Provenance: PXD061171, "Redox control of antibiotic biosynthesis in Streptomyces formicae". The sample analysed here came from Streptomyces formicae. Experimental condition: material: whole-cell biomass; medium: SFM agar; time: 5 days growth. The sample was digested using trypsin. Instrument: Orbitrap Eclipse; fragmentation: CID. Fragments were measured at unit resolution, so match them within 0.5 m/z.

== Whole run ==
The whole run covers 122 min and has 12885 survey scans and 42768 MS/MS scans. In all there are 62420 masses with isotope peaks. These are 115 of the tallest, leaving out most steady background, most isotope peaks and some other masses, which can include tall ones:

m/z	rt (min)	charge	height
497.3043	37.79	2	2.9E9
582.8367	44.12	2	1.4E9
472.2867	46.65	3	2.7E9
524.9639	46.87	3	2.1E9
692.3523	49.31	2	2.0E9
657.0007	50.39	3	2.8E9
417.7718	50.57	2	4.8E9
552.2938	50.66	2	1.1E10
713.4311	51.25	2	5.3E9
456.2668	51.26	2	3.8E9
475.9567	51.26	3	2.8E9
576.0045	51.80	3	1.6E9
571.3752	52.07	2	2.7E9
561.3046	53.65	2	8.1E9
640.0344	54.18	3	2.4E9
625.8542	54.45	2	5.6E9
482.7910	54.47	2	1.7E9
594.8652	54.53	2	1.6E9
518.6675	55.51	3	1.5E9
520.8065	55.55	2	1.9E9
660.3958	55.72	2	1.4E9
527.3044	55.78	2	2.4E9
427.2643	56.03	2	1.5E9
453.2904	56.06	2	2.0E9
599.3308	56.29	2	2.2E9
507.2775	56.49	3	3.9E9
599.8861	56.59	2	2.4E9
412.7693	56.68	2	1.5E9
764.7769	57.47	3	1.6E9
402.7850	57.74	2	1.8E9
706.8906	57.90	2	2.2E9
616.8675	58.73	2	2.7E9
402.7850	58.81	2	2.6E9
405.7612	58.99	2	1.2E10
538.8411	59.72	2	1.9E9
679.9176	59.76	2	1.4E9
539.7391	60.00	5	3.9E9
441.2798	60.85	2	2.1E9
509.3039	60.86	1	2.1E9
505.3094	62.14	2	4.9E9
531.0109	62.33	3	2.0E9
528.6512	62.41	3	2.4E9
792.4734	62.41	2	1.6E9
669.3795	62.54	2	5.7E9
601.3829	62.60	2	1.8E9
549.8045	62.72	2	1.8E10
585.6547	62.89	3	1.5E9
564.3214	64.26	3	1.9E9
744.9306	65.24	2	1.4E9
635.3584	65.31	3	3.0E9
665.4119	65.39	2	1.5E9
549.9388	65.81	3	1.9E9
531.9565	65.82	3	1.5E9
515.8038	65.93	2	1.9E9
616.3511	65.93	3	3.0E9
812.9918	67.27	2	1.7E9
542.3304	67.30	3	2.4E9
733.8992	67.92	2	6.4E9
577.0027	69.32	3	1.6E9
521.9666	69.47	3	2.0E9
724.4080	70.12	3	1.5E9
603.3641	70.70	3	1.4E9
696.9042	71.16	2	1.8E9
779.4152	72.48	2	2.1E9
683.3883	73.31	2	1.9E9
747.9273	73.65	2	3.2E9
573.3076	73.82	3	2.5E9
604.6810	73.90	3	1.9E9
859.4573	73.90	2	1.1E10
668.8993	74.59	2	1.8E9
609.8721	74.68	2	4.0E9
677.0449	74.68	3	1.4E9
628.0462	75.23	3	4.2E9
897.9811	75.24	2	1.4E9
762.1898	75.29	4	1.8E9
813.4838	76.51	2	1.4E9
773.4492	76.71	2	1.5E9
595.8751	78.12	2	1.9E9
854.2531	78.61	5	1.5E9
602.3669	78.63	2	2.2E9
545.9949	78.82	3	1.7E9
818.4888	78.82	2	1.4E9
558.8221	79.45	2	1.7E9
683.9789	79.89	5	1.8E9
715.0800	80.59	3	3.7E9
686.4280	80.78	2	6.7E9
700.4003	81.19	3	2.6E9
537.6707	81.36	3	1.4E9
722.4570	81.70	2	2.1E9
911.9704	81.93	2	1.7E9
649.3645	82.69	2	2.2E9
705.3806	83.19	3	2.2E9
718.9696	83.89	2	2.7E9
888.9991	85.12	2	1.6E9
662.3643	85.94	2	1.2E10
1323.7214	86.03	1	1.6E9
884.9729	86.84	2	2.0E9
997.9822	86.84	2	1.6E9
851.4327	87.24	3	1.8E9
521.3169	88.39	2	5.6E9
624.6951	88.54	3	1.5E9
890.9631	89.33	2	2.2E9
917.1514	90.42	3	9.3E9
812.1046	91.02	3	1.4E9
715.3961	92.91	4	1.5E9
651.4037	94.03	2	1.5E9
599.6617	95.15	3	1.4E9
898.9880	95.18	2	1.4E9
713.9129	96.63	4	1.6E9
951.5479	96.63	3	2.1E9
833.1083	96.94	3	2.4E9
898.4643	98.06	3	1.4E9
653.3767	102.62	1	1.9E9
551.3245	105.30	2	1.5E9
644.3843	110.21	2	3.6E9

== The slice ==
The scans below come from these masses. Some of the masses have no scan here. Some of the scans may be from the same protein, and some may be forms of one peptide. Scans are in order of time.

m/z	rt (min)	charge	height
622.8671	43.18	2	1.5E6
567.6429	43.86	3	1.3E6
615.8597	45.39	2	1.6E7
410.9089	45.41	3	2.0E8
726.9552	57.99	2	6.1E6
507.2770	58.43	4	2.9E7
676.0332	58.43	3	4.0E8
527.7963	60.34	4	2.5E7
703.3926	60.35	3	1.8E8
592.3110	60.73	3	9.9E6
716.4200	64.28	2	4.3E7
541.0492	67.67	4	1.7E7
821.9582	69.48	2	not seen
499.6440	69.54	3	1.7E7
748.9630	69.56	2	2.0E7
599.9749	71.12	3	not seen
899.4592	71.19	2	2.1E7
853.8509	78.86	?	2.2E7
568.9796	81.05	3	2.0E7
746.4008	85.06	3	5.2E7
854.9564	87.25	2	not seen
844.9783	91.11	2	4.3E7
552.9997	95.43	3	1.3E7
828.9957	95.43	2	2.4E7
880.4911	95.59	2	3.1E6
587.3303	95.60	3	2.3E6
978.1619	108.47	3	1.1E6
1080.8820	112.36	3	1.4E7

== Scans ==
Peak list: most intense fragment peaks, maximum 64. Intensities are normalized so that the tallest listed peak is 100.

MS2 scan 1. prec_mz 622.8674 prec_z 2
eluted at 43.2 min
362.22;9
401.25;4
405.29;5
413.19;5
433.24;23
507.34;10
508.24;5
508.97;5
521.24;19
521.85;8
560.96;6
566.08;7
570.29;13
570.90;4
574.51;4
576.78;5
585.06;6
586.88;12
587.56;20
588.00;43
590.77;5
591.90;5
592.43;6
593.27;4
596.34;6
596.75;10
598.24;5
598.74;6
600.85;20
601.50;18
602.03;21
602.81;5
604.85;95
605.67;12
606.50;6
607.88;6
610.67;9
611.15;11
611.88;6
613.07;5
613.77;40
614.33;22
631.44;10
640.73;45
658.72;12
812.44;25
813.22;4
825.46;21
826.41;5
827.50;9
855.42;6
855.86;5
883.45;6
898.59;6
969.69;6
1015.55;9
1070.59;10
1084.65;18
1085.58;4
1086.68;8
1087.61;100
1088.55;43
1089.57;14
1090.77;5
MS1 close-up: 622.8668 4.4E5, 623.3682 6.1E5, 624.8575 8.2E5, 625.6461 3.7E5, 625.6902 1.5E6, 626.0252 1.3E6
Top candidate: (tmtpro)-GAPTPVAATR - 99%
Fragment annotation: b1 362.22; y4-NH3 401.25; a2 405.29; b2 433.24; y6-H2O 596.34; precursor-H2O++ 613.77; y6 614.33; b4 631.44; y8 812.44; b6 827.50; y9 883.45; b7 898.59; b8 969.69; b9 1070.59

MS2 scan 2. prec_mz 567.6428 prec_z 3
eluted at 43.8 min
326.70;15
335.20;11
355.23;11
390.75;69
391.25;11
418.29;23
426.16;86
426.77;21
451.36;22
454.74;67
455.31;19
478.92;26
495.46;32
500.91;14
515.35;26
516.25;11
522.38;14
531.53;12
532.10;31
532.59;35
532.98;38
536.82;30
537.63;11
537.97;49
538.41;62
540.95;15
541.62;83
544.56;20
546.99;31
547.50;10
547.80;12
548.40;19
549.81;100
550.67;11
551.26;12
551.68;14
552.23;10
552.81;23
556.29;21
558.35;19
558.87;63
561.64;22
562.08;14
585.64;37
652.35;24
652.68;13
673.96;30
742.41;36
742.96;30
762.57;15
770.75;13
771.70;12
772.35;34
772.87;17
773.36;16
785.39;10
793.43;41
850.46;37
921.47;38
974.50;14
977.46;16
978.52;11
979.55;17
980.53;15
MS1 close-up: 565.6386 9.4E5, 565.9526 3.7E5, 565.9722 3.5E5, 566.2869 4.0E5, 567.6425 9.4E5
Top candidate: (tmtpro)-IPHQAGPGAGGVHQA - 99%
Fragment annotation: b3++ 326.70; y3 355.23; b4++ 390.75; b1 418.29; y10++ or b5++ 426.16; b6++ 454.74; b13+++ 495.46; b2 515.35; b2 13C 516.25; b8++ 532.10; y6-NH3 551.26; b9-H2O++ 558.35; b3 652.35; b12++ 673.96; b13++ 742.41; y9 793.43; y10 850.46; y11 921.47

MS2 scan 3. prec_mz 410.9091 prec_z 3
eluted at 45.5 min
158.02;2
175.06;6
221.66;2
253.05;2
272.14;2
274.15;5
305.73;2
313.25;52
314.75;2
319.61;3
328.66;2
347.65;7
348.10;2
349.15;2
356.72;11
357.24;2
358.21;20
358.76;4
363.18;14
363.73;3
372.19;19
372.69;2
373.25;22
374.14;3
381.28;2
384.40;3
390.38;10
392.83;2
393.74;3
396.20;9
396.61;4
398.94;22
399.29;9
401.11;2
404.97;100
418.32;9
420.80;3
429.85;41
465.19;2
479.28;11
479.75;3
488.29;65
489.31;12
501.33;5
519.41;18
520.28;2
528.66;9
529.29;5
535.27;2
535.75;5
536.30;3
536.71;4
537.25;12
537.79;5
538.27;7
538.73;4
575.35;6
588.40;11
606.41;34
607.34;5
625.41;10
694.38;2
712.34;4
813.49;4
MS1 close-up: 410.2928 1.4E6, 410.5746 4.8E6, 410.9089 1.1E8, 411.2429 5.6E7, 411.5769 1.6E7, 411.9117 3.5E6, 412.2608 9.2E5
Top candidate: (tmtpro)-LTSHDVVR - 99%
Fragment annotation: y1 175.06; y2 274.15; y5++ 313.25; y6++ 356.72; b4-H2O++ 363.18; b4++ 372.19; y3 373.25; y3 13C 374.14; a1 390.38; precursor-H2O+++ 404.97; b1 418.32; b5++ 429.85; b6++ 479.28; y4 488.29; y4 13C 489.31; b2-H2O 501.33; b2 519.41; b2 13C 520.28; b7++ 528.66; b3-H2O 588.40; b3 606.41; y5 625.41; y6 712.34; y7 813.49

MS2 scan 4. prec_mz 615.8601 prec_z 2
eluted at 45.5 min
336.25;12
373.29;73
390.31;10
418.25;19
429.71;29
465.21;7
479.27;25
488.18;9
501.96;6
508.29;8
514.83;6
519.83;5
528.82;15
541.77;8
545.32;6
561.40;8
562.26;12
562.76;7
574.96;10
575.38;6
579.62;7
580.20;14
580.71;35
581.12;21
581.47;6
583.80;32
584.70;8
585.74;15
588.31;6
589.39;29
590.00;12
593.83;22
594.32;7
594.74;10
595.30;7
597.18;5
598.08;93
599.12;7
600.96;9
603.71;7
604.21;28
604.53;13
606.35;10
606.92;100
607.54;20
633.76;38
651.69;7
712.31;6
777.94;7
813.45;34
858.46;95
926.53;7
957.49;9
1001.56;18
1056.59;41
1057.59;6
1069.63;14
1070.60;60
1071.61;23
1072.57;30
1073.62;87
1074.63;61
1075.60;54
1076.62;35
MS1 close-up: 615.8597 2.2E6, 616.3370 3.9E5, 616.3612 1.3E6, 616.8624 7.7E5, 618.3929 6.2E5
The same neutral mass as scan 3, in a different charge state and at about the same time. Shared peaks include scan 3's b3, b5++, b6++, b7++, y3, y4, y6 and y7.
Top candidate: (tmtpro)-LTSHDVVR - 99%
Fragment annotation: y3 373.29; a1 390.31; b1 418.25; b5++ 429.71; b6++ 479.27; y4 488.18; b7++ 528.82; b3-H2O 588.31; b3-NH3 589.39; b3 606.35; precursor-H2O++ 606.92; y6 712.31; y7 813.45; b5 858.46; b6 957.49; b7 1056.59; b7 13C 1057.59

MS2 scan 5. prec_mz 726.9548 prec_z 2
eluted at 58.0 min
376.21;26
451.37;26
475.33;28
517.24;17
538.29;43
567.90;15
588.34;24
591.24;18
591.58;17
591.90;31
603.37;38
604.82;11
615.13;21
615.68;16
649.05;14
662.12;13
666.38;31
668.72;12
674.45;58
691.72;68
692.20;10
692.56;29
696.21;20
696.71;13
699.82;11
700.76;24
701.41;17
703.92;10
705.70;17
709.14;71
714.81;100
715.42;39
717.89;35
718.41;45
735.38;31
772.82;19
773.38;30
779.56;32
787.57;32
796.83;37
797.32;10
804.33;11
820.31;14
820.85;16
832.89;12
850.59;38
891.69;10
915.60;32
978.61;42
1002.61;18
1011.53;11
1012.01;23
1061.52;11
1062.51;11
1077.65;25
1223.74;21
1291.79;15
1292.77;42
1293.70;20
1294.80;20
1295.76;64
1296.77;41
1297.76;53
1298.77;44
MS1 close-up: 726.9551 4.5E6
Top candidate: (tmtpro)-AVQALQSK(tmtpro) - 99%
Fragment annotation: b1 376.21; y1 451.37; b2 475.33; y2 538.29; b3 603.37; y3 666.38; b4 674.45; precursor-H2O++ 717.89; y4 779.56; b5 787.57; y5 850.59; b6 915.60; y6 978.61; b7 1002.61; y7 1077.65

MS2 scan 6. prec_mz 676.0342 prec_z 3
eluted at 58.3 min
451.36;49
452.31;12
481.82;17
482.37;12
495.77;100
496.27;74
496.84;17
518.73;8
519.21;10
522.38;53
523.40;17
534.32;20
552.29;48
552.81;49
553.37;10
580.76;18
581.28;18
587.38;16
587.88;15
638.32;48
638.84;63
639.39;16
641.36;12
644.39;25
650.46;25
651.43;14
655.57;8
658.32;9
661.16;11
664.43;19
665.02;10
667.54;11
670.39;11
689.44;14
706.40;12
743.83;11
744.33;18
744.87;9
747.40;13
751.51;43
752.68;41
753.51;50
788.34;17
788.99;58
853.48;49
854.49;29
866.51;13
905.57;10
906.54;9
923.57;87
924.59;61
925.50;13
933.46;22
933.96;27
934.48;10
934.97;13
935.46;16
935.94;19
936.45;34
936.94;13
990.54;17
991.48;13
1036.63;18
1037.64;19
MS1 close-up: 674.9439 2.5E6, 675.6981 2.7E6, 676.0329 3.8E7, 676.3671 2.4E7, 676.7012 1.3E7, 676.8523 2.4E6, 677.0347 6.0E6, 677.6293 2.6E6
Top candidate: (tmtpro)-NDATFHIGDTQAK(tmtpro) - 99%
Fragment annotation: y1 451.36; y1 13C 452.31; b6++ 495.77; y7++ 518.73; y2 522.38; y2 13C 523.40; b2 534.32; b7++ 552.29; b8++ 580.76; y8++ or b3-H2O 587.38; b9++ 638.32; y3 650.46; y3 13C 651.43; y9++ 661.16; precursor-H2O+++ 670.39; b4 706.40; y11++ 747.40; y4 751.51; b12++ 788.34; b5 853.48; b5 13C 854.49; y5 866.51; y6 923.57; y6 13C 924.59; b6 990.54; b6 13C 991.48; y7 1036.63

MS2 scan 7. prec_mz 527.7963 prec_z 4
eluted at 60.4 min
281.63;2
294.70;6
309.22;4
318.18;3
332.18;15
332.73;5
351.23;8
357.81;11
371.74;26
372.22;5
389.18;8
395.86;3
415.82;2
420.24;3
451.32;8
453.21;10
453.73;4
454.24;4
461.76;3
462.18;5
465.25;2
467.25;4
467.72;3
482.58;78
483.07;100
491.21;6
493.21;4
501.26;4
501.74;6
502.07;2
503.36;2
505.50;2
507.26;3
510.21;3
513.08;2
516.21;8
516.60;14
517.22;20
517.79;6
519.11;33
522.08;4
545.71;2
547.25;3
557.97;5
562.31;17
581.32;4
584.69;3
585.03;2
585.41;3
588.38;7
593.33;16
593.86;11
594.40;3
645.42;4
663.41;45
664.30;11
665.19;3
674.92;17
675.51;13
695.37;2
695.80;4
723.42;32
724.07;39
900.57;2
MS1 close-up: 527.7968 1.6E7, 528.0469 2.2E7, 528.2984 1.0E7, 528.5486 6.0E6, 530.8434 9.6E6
Top candidate: (tmtpro)-DAATPYQGAVELHK(tmtpro) - 99%
Fragment annotation: b4++ 332.18; y3++ 351.23; b1 420.24; y1 451.32; y10+++ 483.07; b2 491.21; y11+++ 516.60; b7-H2O++ 517.22; b3 562.31; y2 588.38; y8++ 593.33; b4 663.41; b4 13C 664.30; y9++ 674.92; y10++ 723.42

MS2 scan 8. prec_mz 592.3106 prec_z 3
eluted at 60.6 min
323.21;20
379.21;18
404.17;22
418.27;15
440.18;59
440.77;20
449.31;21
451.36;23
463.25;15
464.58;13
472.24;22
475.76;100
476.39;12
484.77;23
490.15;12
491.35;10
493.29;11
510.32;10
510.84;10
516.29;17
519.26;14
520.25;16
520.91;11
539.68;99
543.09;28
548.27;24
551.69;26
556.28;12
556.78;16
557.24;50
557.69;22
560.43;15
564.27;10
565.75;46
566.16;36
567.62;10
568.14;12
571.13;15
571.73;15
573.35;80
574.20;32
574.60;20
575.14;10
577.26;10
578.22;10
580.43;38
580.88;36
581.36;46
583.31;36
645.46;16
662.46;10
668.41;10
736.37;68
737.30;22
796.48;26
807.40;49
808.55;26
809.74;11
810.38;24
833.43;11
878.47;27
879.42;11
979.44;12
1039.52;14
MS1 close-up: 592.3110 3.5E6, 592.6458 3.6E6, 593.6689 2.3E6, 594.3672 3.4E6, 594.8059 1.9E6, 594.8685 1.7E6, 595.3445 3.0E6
Top candidate: (tmtpro)-IYSQTAAYGHFGR - 99%
Fragment annotation: y3 379.21; y7++ 404.17; b1 418.27; y8++ 440.18; b6-H2O++ 475.76; b6++ 484.77; y9++ 490.15; y4 516.29; b7++ 520.25; y5-NH3 556.28; y5 573.35; y5 13C 574.20; b2 581.36; b3 668.41; y6 736.37; y6 13C 737.30; b4 796.48; y7 807.40; y7 13C 808.55; y8 878.47; y8 13C 879.42; y9 979.44; b7 1039.52

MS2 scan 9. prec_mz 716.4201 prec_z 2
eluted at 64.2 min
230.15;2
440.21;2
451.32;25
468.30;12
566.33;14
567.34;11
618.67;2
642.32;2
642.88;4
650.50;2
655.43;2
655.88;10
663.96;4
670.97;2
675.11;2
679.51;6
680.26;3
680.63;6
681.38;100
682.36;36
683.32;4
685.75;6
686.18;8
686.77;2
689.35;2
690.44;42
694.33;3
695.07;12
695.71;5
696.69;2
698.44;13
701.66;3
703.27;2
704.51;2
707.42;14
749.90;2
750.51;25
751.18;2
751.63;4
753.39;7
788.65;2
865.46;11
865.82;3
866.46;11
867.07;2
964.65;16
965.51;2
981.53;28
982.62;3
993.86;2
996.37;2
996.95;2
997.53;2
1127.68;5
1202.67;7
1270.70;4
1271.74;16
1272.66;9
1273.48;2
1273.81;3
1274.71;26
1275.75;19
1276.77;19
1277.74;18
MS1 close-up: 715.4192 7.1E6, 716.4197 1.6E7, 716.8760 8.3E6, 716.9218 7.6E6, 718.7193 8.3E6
Top candidate: (tmtpro)-YVDAIDK(tmtpro) - 99%
Fragment annotation: y1 451.32; b1 468.30; y2 566.33; b2 567.34; y3 679.51; precursor-H2O++ 707.42; y4 750.51; b4 753.39; y5 865.46; y6 964.65; y6 13C 965.51; b6 981.53; b6 13C 982.62

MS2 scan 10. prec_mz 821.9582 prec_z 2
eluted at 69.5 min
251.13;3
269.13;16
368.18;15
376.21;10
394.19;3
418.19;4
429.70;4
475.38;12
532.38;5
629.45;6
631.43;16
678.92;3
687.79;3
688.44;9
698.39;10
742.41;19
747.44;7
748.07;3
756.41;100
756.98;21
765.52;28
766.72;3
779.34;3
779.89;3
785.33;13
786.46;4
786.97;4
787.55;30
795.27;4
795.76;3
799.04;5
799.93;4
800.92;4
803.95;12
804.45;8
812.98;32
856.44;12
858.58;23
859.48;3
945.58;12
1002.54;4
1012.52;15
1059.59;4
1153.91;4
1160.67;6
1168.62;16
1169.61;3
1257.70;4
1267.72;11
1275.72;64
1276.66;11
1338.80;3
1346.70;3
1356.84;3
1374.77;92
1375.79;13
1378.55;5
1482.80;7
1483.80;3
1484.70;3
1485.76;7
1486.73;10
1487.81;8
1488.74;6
Top candidate: (tmtpro)-AVGVGVASGGTDVHL - 99%
Fragment annotation: y2-H2O 251.13; y2 269.13; y3 368.18; b1 376.21; b2 475.38; b3 532.38; b4 631.43; b5 688.44; y7 698.39; b14++ 756.41; y8 785.33; y8 13C 786.46; b6 787.55; precursor-H2O++ 812.98; y9 856.44; b7 858.58; b7 13C 859.48; b8 945.58; b9 1002.54; y11 1012.52; b10 1059.59; b11 1160.67; y13 1168.62; y13 13C 1169.61; b12-H2O 1257.70; y14 1267.72; b12 1275.72; b12 13C 1276.66; a13 1346.70; b13-H2O 1356.84; b13 1374.77; b13 13C 1375.79

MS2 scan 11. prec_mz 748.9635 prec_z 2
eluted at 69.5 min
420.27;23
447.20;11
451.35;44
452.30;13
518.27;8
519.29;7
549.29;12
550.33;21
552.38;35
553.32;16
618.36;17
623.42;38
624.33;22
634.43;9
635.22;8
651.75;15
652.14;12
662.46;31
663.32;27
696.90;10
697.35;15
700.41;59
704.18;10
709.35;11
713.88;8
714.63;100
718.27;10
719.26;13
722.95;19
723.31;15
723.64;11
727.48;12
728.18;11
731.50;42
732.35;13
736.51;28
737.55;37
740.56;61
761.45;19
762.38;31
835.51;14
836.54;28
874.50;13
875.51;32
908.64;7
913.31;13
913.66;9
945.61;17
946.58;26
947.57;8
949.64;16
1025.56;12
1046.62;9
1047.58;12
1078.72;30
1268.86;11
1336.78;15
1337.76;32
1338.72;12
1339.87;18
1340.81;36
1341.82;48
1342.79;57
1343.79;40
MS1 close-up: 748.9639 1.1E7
Top candidate: (tmtpro)-DEIVLATK(tmtpro) - 99%
Fragment annotation: b1 420.27; y1 451.35; y1 13C 452.30; b2 549.29; y2 552.38; y2 13C 553.32; y3 623.42; a3 634.43; b3 662.46; y4 736.51; b4 761.45; y5 835.51; b5 874.50; b6 945.61; b7 1046.62

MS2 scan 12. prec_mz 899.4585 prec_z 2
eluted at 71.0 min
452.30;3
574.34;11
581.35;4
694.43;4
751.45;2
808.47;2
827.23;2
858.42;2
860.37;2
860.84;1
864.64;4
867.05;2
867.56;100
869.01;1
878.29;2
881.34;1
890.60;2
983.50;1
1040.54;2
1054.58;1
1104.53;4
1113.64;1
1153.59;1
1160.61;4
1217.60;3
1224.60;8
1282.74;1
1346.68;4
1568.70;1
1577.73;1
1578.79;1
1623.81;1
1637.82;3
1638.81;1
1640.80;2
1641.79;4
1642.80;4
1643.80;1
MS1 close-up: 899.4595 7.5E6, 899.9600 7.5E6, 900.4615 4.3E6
Top candidate: (tmtpro)-FEIGGPM(ox)GDAGLTGR - 99%
Fragment annotation: b1 452.30; y6 574.34; b2 581.35; b3 694.43; b4 751.45; b5 808.47; precursor-H2O++ 890.60; y12 1104.53; y13 1217.60; b9 1224.60; y14 1346.68; b14 1623.81

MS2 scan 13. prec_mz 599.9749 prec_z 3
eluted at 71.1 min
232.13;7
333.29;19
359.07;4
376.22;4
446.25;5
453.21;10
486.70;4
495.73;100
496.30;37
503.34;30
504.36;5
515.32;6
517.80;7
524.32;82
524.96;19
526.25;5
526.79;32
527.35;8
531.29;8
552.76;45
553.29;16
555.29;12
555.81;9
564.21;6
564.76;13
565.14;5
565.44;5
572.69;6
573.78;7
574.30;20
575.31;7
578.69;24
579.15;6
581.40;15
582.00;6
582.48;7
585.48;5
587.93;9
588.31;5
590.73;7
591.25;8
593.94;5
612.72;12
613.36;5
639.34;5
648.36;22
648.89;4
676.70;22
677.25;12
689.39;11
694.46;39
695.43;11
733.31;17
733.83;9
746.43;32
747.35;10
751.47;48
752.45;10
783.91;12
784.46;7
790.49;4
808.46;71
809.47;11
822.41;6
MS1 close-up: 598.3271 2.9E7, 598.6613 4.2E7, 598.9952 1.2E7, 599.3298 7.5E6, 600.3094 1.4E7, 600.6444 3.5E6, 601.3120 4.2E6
Same neutral mass as scan 12, at another charge and at about the same time. Shared peaks include scan 12's b2, b3, b4, b5 and y6.
Top candidate: (tmtpro)-FEIGGPM(ox)GDAGLTGR - 99%
Fragment annotation: y2 232.13; y3 333.29; y4 446.25; y10++ 495.73; y5 503.34; y5 13C 504.36; y11++ 524.32; b7++ 526.79; y12++ 552.76; b8++ 555.29; y6 574.30; y6 13C 575.31; b2 581.40; b9++ 612.72; b10++ 648.36; y7 689.39; b3 694.46; b3 13C 695.43; y8 746.43; y8 13C 747.35; b4 751.47; b4 13C 752.45; b13++ 783.91; b5-H2O 790.49; b5 808.46; b5 13C 809.47

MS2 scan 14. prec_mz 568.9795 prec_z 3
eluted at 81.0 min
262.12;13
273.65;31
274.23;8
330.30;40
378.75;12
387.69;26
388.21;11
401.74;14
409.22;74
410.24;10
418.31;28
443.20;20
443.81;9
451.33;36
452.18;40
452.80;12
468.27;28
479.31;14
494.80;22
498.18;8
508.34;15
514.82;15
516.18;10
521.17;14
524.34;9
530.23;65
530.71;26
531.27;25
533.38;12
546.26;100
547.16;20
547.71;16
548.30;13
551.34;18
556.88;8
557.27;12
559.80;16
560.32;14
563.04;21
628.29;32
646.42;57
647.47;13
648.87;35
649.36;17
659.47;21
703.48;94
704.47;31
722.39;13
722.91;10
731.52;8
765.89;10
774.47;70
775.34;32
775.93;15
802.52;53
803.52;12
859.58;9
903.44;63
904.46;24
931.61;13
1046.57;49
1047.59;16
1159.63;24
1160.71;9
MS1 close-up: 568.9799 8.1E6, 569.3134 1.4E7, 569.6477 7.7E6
Top candidate: (tmtpro)-ILDGVEDIHFSR - 99%
Fragment annotation: y2 262.12; y4++ 273.65; y5++ 330.30; y6++ 387.69; y3 409.22; y3 13C 410.24; b1 418.31; y7++ 452.18; b7-H2O++ 514.82; y9++ 530.23; y4 546.26; y4 13C 547.16; precursor-H2O+++ 563.04; b3 646.42; b3 13C 647.47; b9++ 648.87; y5 659.47; b4 703.48; b4 13C 704.47; b10++ 722.39; b11++ 765.89; y6 774.47; y6 13C 775.34; b5 802.52; b5 13C 803.52; y7 903.44; y7 13C 904.46; b6 931.61; b7 1046.57; b7 13C 1047.59; b8 1159.63; b8 13C 1160.71

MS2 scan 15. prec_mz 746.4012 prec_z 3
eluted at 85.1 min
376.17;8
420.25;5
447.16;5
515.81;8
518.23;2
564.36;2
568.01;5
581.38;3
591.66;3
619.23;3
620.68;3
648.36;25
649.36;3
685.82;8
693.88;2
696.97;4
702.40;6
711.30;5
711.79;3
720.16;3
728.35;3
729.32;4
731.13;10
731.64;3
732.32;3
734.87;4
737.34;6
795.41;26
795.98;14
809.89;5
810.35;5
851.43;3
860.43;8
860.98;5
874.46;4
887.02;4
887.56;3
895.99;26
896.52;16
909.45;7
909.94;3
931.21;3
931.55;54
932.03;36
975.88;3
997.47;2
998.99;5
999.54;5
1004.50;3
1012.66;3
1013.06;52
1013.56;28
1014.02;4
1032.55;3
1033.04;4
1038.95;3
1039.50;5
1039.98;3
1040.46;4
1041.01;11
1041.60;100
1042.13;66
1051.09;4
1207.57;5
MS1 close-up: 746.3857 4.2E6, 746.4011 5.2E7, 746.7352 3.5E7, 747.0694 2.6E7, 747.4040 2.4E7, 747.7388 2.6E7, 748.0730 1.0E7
Top candidate: (tmtpro)-DLDLLRPIYSQTAAYGH - 99%
Fragment annotation: y3 376.17; b1 420.25; y4 447.16; y5 518.23; y6 619.23; b3 648.36; b3 13C 649.36; b9++ 702.40; y7-H2O 729.32; y14++ 795.41; b12++ 860.43; b5 874.46; b13++ 895.99; y16++ 909.45; b14++ 931.55; y9 997.47; b6-H2O 1012.66; b15++ 1013.06; b16++ 1041.60; y11 1207.57

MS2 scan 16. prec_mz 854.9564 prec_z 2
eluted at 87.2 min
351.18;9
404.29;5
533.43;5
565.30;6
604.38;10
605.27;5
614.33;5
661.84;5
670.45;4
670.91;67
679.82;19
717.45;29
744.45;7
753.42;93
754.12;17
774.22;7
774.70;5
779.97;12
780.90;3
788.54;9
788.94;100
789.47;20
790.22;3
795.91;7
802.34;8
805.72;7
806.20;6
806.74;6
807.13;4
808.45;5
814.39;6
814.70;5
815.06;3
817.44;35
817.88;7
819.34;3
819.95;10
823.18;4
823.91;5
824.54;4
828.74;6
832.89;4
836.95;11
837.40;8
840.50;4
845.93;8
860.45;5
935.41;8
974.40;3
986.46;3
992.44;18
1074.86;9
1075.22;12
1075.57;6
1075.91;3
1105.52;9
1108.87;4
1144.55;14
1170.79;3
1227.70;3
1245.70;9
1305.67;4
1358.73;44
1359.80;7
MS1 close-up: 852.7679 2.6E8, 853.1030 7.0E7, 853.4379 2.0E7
Top candidate: (tmtpro)-VEALGPDGTTLFAGG - 99%
Fragment annotation: y4 351.18; b1 404.29; b2 533.43; y6 565.30; b3 604.38; b3 13C 605.27; b4 717.45; precursor-H2O++ 845.93; y10 935.41; y11-H2O 974.40; b7 986.46; y11 992.44; y12 1105.52; b9 1144.55; b10-H2O 1227.70; b10 1245.70; y14 1305.67; b11 1358.73; b11 13C 1359.80

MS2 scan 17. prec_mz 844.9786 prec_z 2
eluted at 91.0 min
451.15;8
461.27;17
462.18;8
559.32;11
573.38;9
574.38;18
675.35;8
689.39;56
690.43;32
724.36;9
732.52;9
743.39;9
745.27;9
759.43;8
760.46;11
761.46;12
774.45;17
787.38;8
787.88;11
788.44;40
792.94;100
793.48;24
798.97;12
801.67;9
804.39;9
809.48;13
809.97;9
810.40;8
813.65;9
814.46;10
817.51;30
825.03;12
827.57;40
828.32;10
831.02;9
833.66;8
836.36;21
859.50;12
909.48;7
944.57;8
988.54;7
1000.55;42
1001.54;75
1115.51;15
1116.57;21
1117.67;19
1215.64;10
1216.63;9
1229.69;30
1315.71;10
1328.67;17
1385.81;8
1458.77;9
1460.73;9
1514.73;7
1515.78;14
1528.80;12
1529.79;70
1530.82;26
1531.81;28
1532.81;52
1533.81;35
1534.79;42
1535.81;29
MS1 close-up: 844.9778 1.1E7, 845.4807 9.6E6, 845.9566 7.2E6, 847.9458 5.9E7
Top candidate: (tmtpro)-GVLDAVQEVVAER - 99%
Fragment annotation: b2 461.27; y5 573.38; b3 574.38; b4 689.39; b4 13C 690.43; a5 732.52; b5 760.46; b6 859.50; y9 1000.55; y10 1115.51; b8 1116.57; b9 1215.64; b9 13C 1216.63; b11 1385.81; b12 1514.73

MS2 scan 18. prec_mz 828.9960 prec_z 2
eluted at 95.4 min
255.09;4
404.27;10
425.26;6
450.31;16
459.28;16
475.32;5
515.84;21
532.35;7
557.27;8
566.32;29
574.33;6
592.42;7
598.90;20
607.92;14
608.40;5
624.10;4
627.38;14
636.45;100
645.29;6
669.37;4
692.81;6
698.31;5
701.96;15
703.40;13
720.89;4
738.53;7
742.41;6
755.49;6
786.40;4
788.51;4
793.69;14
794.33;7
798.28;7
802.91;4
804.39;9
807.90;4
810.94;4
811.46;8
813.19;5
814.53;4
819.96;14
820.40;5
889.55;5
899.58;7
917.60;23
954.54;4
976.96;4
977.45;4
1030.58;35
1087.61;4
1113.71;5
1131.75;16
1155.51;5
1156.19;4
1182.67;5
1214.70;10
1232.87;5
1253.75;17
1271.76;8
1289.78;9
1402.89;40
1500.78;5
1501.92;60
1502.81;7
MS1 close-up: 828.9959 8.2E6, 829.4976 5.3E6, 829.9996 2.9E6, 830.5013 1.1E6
Top candidate: (tmtpro)-VAVETLITTGLVH - 99%
Fragment annotation: y2 255.09; b1 404.27; y4 425.26; b2 475.32; b3 574.33; y6 627.38; b4 703.40; b5-H2O 786.40; b5 804.39; precursor-H2O++ 819.96; a6 889.55; b6-H2O 899.58; b6 917.60; y9 954.54; b7 1030.58; b8-H2O 1113.71; b8 1131.75; y11 1182.67; b9-H2O 1214.70; b9 1232.87; y12 1253.75; b10-H2O 1271.76; b10 1289.78; b11 1402.89; b12 1501.92; b12 13C 1502.81

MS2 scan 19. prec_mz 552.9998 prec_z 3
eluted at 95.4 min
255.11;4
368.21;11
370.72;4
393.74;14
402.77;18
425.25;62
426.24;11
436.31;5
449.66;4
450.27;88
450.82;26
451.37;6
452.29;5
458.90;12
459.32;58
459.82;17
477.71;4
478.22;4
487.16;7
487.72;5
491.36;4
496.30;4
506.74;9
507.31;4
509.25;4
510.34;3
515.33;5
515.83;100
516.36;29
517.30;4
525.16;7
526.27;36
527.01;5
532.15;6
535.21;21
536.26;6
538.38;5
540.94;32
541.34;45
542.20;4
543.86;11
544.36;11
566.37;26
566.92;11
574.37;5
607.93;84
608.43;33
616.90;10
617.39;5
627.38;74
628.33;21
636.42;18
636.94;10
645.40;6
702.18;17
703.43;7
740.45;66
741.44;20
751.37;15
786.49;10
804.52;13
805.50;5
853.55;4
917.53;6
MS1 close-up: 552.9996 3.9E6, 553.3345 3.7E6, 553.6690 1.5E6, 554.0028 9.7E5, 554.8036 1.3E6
The same neutral mass as scan 18, at another charge and at about the same time. The peaks in common include scan 18's b3, b5, b6, y2 and y4.
Top candidate: (tmtpro)-VAVETLITTGLVH - 99%
Fragment annotation: y2 255.11; y3 368.21; y7++ 370.72; b5++ 402.77; y4 425.25; y4 13C 426.24; b6-H2O++ 450.27; b6++ 459.32; y9++ 477.71; b7++ 515.83; y5 526.27; b8++ 566.37; b3 574.37; b9-H2O++ 607.93; b9++ 616.90; y6 or y12++ 627.38; b10-H2O++ 636.42; b10++ 645.40; b11++ 702.18; y7 740.45; y7 13C 741.44; b12++ 751.37; b5-H2O 786.49; b5 804.52; b5 13C 805.50; y8 853.55; b6 917.53

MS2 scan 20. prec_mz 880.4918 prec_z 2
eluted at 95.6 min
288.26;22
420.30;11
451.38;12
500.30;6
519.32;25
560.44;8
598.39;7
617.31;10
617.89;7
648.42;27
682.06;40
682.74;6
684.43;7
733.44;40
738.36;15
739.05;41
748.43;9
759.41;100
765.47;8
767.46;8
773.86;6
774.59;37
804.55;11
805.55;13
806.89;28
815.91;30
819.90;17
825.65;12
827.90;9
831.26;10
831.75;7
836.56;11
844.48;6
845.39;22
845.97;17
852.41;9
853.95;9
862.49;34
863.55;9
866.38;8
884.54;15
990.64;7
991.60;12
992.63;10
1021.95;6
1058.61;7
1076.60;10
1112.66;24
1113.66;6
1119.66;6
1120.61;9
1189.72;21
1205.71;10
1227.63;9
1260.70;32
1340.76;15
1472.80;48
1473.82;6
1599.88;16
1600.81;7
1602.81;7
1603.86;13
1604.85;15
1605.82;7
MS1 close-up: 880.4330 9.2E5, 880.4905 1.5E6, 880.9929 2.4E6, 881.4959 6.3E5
Top candidate: (tmtpro)-DIDLDSLLAPDIR - 99%
Fragment annotation: y2 288.26; b1 420.30; y4 500.30; b3 648.42; y6 684.43; a4 733.44; y8-H2O 866.38; y8 884.54; b7-H2O 1058.61; b7 1076.60; y10 1112.66; y10 13C 1113.66; b8 1189.72; y11 1227.63; b9 1260.70; y12 1340.76; b11 1472.80; b11 13C 1473.82

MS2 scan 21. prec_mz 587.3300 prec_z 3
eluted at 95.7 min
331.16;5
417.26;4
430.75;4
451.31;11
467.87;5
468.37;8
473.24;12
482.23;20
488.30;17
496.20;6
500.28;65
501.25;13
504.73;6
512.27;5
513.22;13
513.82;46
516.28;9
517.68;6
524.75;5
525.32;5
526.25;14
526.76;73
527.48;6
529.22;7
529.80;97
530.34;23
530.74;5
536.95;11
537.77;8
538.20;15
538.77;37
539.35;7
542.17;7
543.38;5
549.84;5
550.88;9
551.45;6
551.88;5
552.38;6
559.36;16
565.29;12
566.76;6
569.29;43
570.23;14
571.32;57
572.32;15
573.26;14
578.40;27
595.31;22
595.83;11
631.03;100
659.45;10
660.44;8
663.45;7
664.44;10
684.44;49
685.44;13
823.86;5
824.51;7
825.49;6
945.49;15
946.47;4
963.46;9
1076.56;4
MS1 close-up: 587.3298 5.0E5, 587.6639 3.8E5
The same neutral mass as scan 20, at another charge and at about the same time. The peaks in common include scan 20's b7, y4 and y6.
Top candidate: (tmtpro)-DIDLDSLLAPDIR - 90%
Fragment annotation: b6-H2O++ 473.24; b6++ or y4-H2O 482.23; y4 500.28; y4 13C 501.25; b7-H2O++ 529.80; b7++ 538.77; y5 571.32; y5 13C 572.32; b8++ 595.31; b9++ 631.03; y6 684.44; y6 13C 685.44; b6-H2O 945.49; b6-H2O 13C 946.47; b6 963.46; b7 1076.56

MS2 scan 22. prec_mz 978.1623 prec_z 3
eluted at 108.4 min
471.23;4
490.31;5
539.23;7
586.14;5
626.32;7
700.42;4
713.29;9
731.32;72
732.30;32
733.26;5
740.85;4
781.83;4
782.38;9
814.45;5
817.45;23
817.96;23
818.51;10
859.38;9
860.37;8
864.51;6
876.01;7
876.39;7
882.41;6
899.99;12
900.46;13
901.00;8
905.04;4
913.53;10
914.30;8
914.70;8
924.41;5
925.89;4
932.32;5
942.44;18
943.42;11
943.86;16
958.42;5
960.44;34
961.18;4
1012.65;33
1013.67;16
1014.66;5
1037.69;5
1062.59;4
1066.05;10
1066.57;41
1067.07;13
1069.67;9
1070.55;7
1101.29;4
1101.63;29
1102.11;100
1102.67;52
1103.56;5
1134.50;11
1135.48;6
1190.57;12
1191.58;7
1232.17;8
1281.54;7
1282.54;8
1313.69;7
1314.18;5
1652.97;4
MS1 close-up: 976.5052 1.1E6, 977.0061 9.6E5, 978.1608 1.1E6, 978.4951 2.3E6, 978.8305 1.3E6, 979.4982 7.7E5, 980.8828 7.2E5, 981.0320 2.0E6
Top candidate: (tmtpro)-ANPIGGVVGPAELTAFFQGAPYYDSS - 90%
Fragment annotation: y4 471.23; b2 490.31; b4 700.42; y6-H2O 713.29; y6 731.32; y6 13C 732.30; b6 814.45; b15-H2O++ 817.45; y8 859.38; b16++ 900.46; b7 913.53; b8 1012.65; b8 13C 1013.67; b18++ 1037.69; b19++ 1066.57; b9 1069.67; b9 13C 1070.55; b20++ 1101.63; y10 1134.50; y10 13C 1135.48; y11 1281.54

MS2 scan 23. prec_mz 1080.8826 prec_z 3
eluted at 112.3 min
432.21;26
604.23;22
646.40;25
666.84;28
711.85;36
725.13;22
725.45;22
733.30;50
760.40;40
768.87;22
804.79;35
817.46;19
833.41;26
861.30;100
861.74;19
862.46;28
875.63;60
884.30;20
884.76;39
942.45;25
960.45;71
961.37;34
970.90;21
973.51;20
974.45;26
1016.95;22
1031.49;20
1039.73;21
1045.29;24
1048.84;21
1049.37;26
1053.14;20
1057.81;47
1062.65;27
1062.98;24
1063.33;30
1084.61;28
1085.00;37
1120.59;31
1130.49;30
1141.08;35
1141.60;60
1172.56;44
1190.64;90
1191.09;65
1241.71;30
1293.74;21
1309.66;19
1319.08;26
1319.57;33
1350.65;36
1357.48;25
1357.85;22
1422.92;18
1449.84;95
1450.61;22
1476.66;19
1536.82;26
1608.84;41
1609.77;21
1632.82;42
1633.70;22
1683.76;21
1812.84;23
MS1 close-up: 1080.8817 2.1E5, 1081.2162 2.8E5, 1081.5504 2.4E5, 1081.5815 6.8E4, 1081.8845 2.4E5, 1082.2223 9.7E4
Top candidate: (tmtpro)-SDVAVVAESFIDAPEIYVDGVWGDGGLR - 90%
Fragment annotation: y7 760.40; y14++ 768.87; b6 875.63; b16++ 974.45; y10 1031.49; y11 1130.49; y12 1293.74; b11 1422.92; b13 1608.84; b13 13C 1609.77; y15 1632.82; y15 13C 1633.70

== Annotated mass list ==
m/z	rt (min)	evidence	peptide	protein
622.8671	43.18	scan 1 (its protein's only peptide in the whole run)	(tmtpro)-GAPTPVAATR	DUF853 family protein (A0ABY3WTV4) (rests on one peptide)
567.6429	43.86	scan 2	(tmtpro)-IPHQAGPGAGGVHQA	Xanthine dehydrogenase iron-sulfur subunit (A0A291Q9E3)
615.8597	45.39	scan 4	(tmtpro)-LTSHDVVR	PhoH-like protein (A0A291Q838)
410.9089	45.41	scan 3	(tmtpro)-LTSHDVVR	PhoH-like protein (A0A291Q838)
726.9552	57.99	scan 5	(tmtpro)-AVQALQSK(tmtpro)	PhoH-like protein (A0A291Q838)
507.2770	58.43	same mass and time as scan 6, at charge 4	(tmtpro)-NDATFHIGDTQAK(tmtpro)	Putative secreted tripeptidylaminopeptidase (A0A291Q1H4)
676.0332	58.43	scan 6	(tmtpro)-NDATFHIGDTQAK(tmtpro)	Putative secreted tripeptidylaminopeptidase (A0A291Q1H4)
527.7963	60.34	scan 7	(tmtpro)-DAATPYQGAVELHK(tmtpro)	Putative secreted tripeptidylaminopeptidase (A0A291Q1H4)
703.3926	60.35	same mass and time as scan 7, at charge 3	(tmtpro)-DAATPYQGAVELHK(tmtpro)	Putative secreted tripeptidylaminopeptidase (A0A291Q1H4)
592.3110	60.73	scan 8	(tmtpro)-IYSQTAAYGHFGR	metK
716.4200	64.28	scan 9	(tmtpro)-YVDAIDK(tmtpro)	PhoH-like protein (A0A291Q838)
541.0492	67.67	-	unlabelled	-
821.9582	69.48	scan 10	(tmtpro)-AVGVGVASGGTDVHL	glyA
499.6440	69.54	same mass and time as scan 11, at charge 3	(tmtpro)-DEIVLATK(tmtpro)	Aldo-keto reductase (A0A291Q7M1)
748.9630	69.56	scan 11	(tmtpro)-DEIVLATK(tmtpro)	Aldo-keto reductase (A0A291Q7M1)
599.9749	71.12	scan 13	(tmtpro)-FEIGGPM(ox)GDAGLTGR	metK
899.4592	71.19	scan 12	(tmtpro)-FEIGGPM(ox)GDAGLTGR	metK
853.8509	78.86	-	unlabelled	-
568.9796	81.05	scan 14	(tmtpro)-ILDGVEDIHFSR	PhoH-like protein (A0A291Q838)
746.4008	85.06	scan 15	(tmtpro)-DLDLLRPIYSQTAAYGH	metK
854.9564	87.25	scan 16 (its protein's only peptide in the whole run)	(tmtpro)-VEALGPDGTTLFAGG	Conserved OsmC-like protein (A0A291Q2G6) (rests on one peptide)
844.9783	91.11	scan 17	(tmtpro)-GVLDAVQEVVAER	Xanthine dehydrogenase iron-sulfur subunit (A0A291Q9E3)
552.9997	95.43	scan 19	(tmtpro)-VAVETLITTGLVH	metK
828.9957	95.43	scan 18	(tmtpro)-VAVETLITTGLVH	metK
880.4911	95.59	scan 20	(tmtpro)-DIDLDSLLAPDIR	metK
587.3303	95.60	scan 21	(tmtpro)-DIDLDSLLAPDIR	metK
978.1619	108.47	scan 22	(tmtpro)-ANPIGGVVGPAELTAFFQGAPYYDSS	Putative secreted tripeptidylaminopeptidase (A0A291Q1H4)
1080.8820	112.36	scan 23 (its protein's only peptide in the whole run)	(tmtpro)-SDVAVVAESFIDAPEIYVDGVWGDGGLR	Biotin carboxylase (A0A291Q1Z6) (rests on one peptide)

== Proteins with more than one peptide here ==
- Scans 2 and 17: 2 peptides of Xanthine dehydrogenase iron-sulfur subunit (KY5_3099c, A0A291Q9E3). These scans cover residues 569-581 and 603-617 of its 640 residues.
- Scans 3, 4, 5, 9 and 14: 4 peptides of PhoH-like protein (KY5_2658c, A0A291Q838). These scans cover residues 137-143, 165-172 and 299-318 of its 338 residues.
- Scans 6, 7 and 22: 3 peptides of Putative secreted tripeptidylaminopeptidase (KY5_0355c, A0A291Q1H4). These scans cover residues 289-301, 315-340 and 455-468 of its 522 residues.
- Scans 8, 12, 13, 15, 18, 19, 20 and 21: 5 peptides of S-adenosylmethionine synthase (metK, A0A291Q450). These scans cover residues 40-52, 203-215, 248-262 and 361-380 of its 402 residues.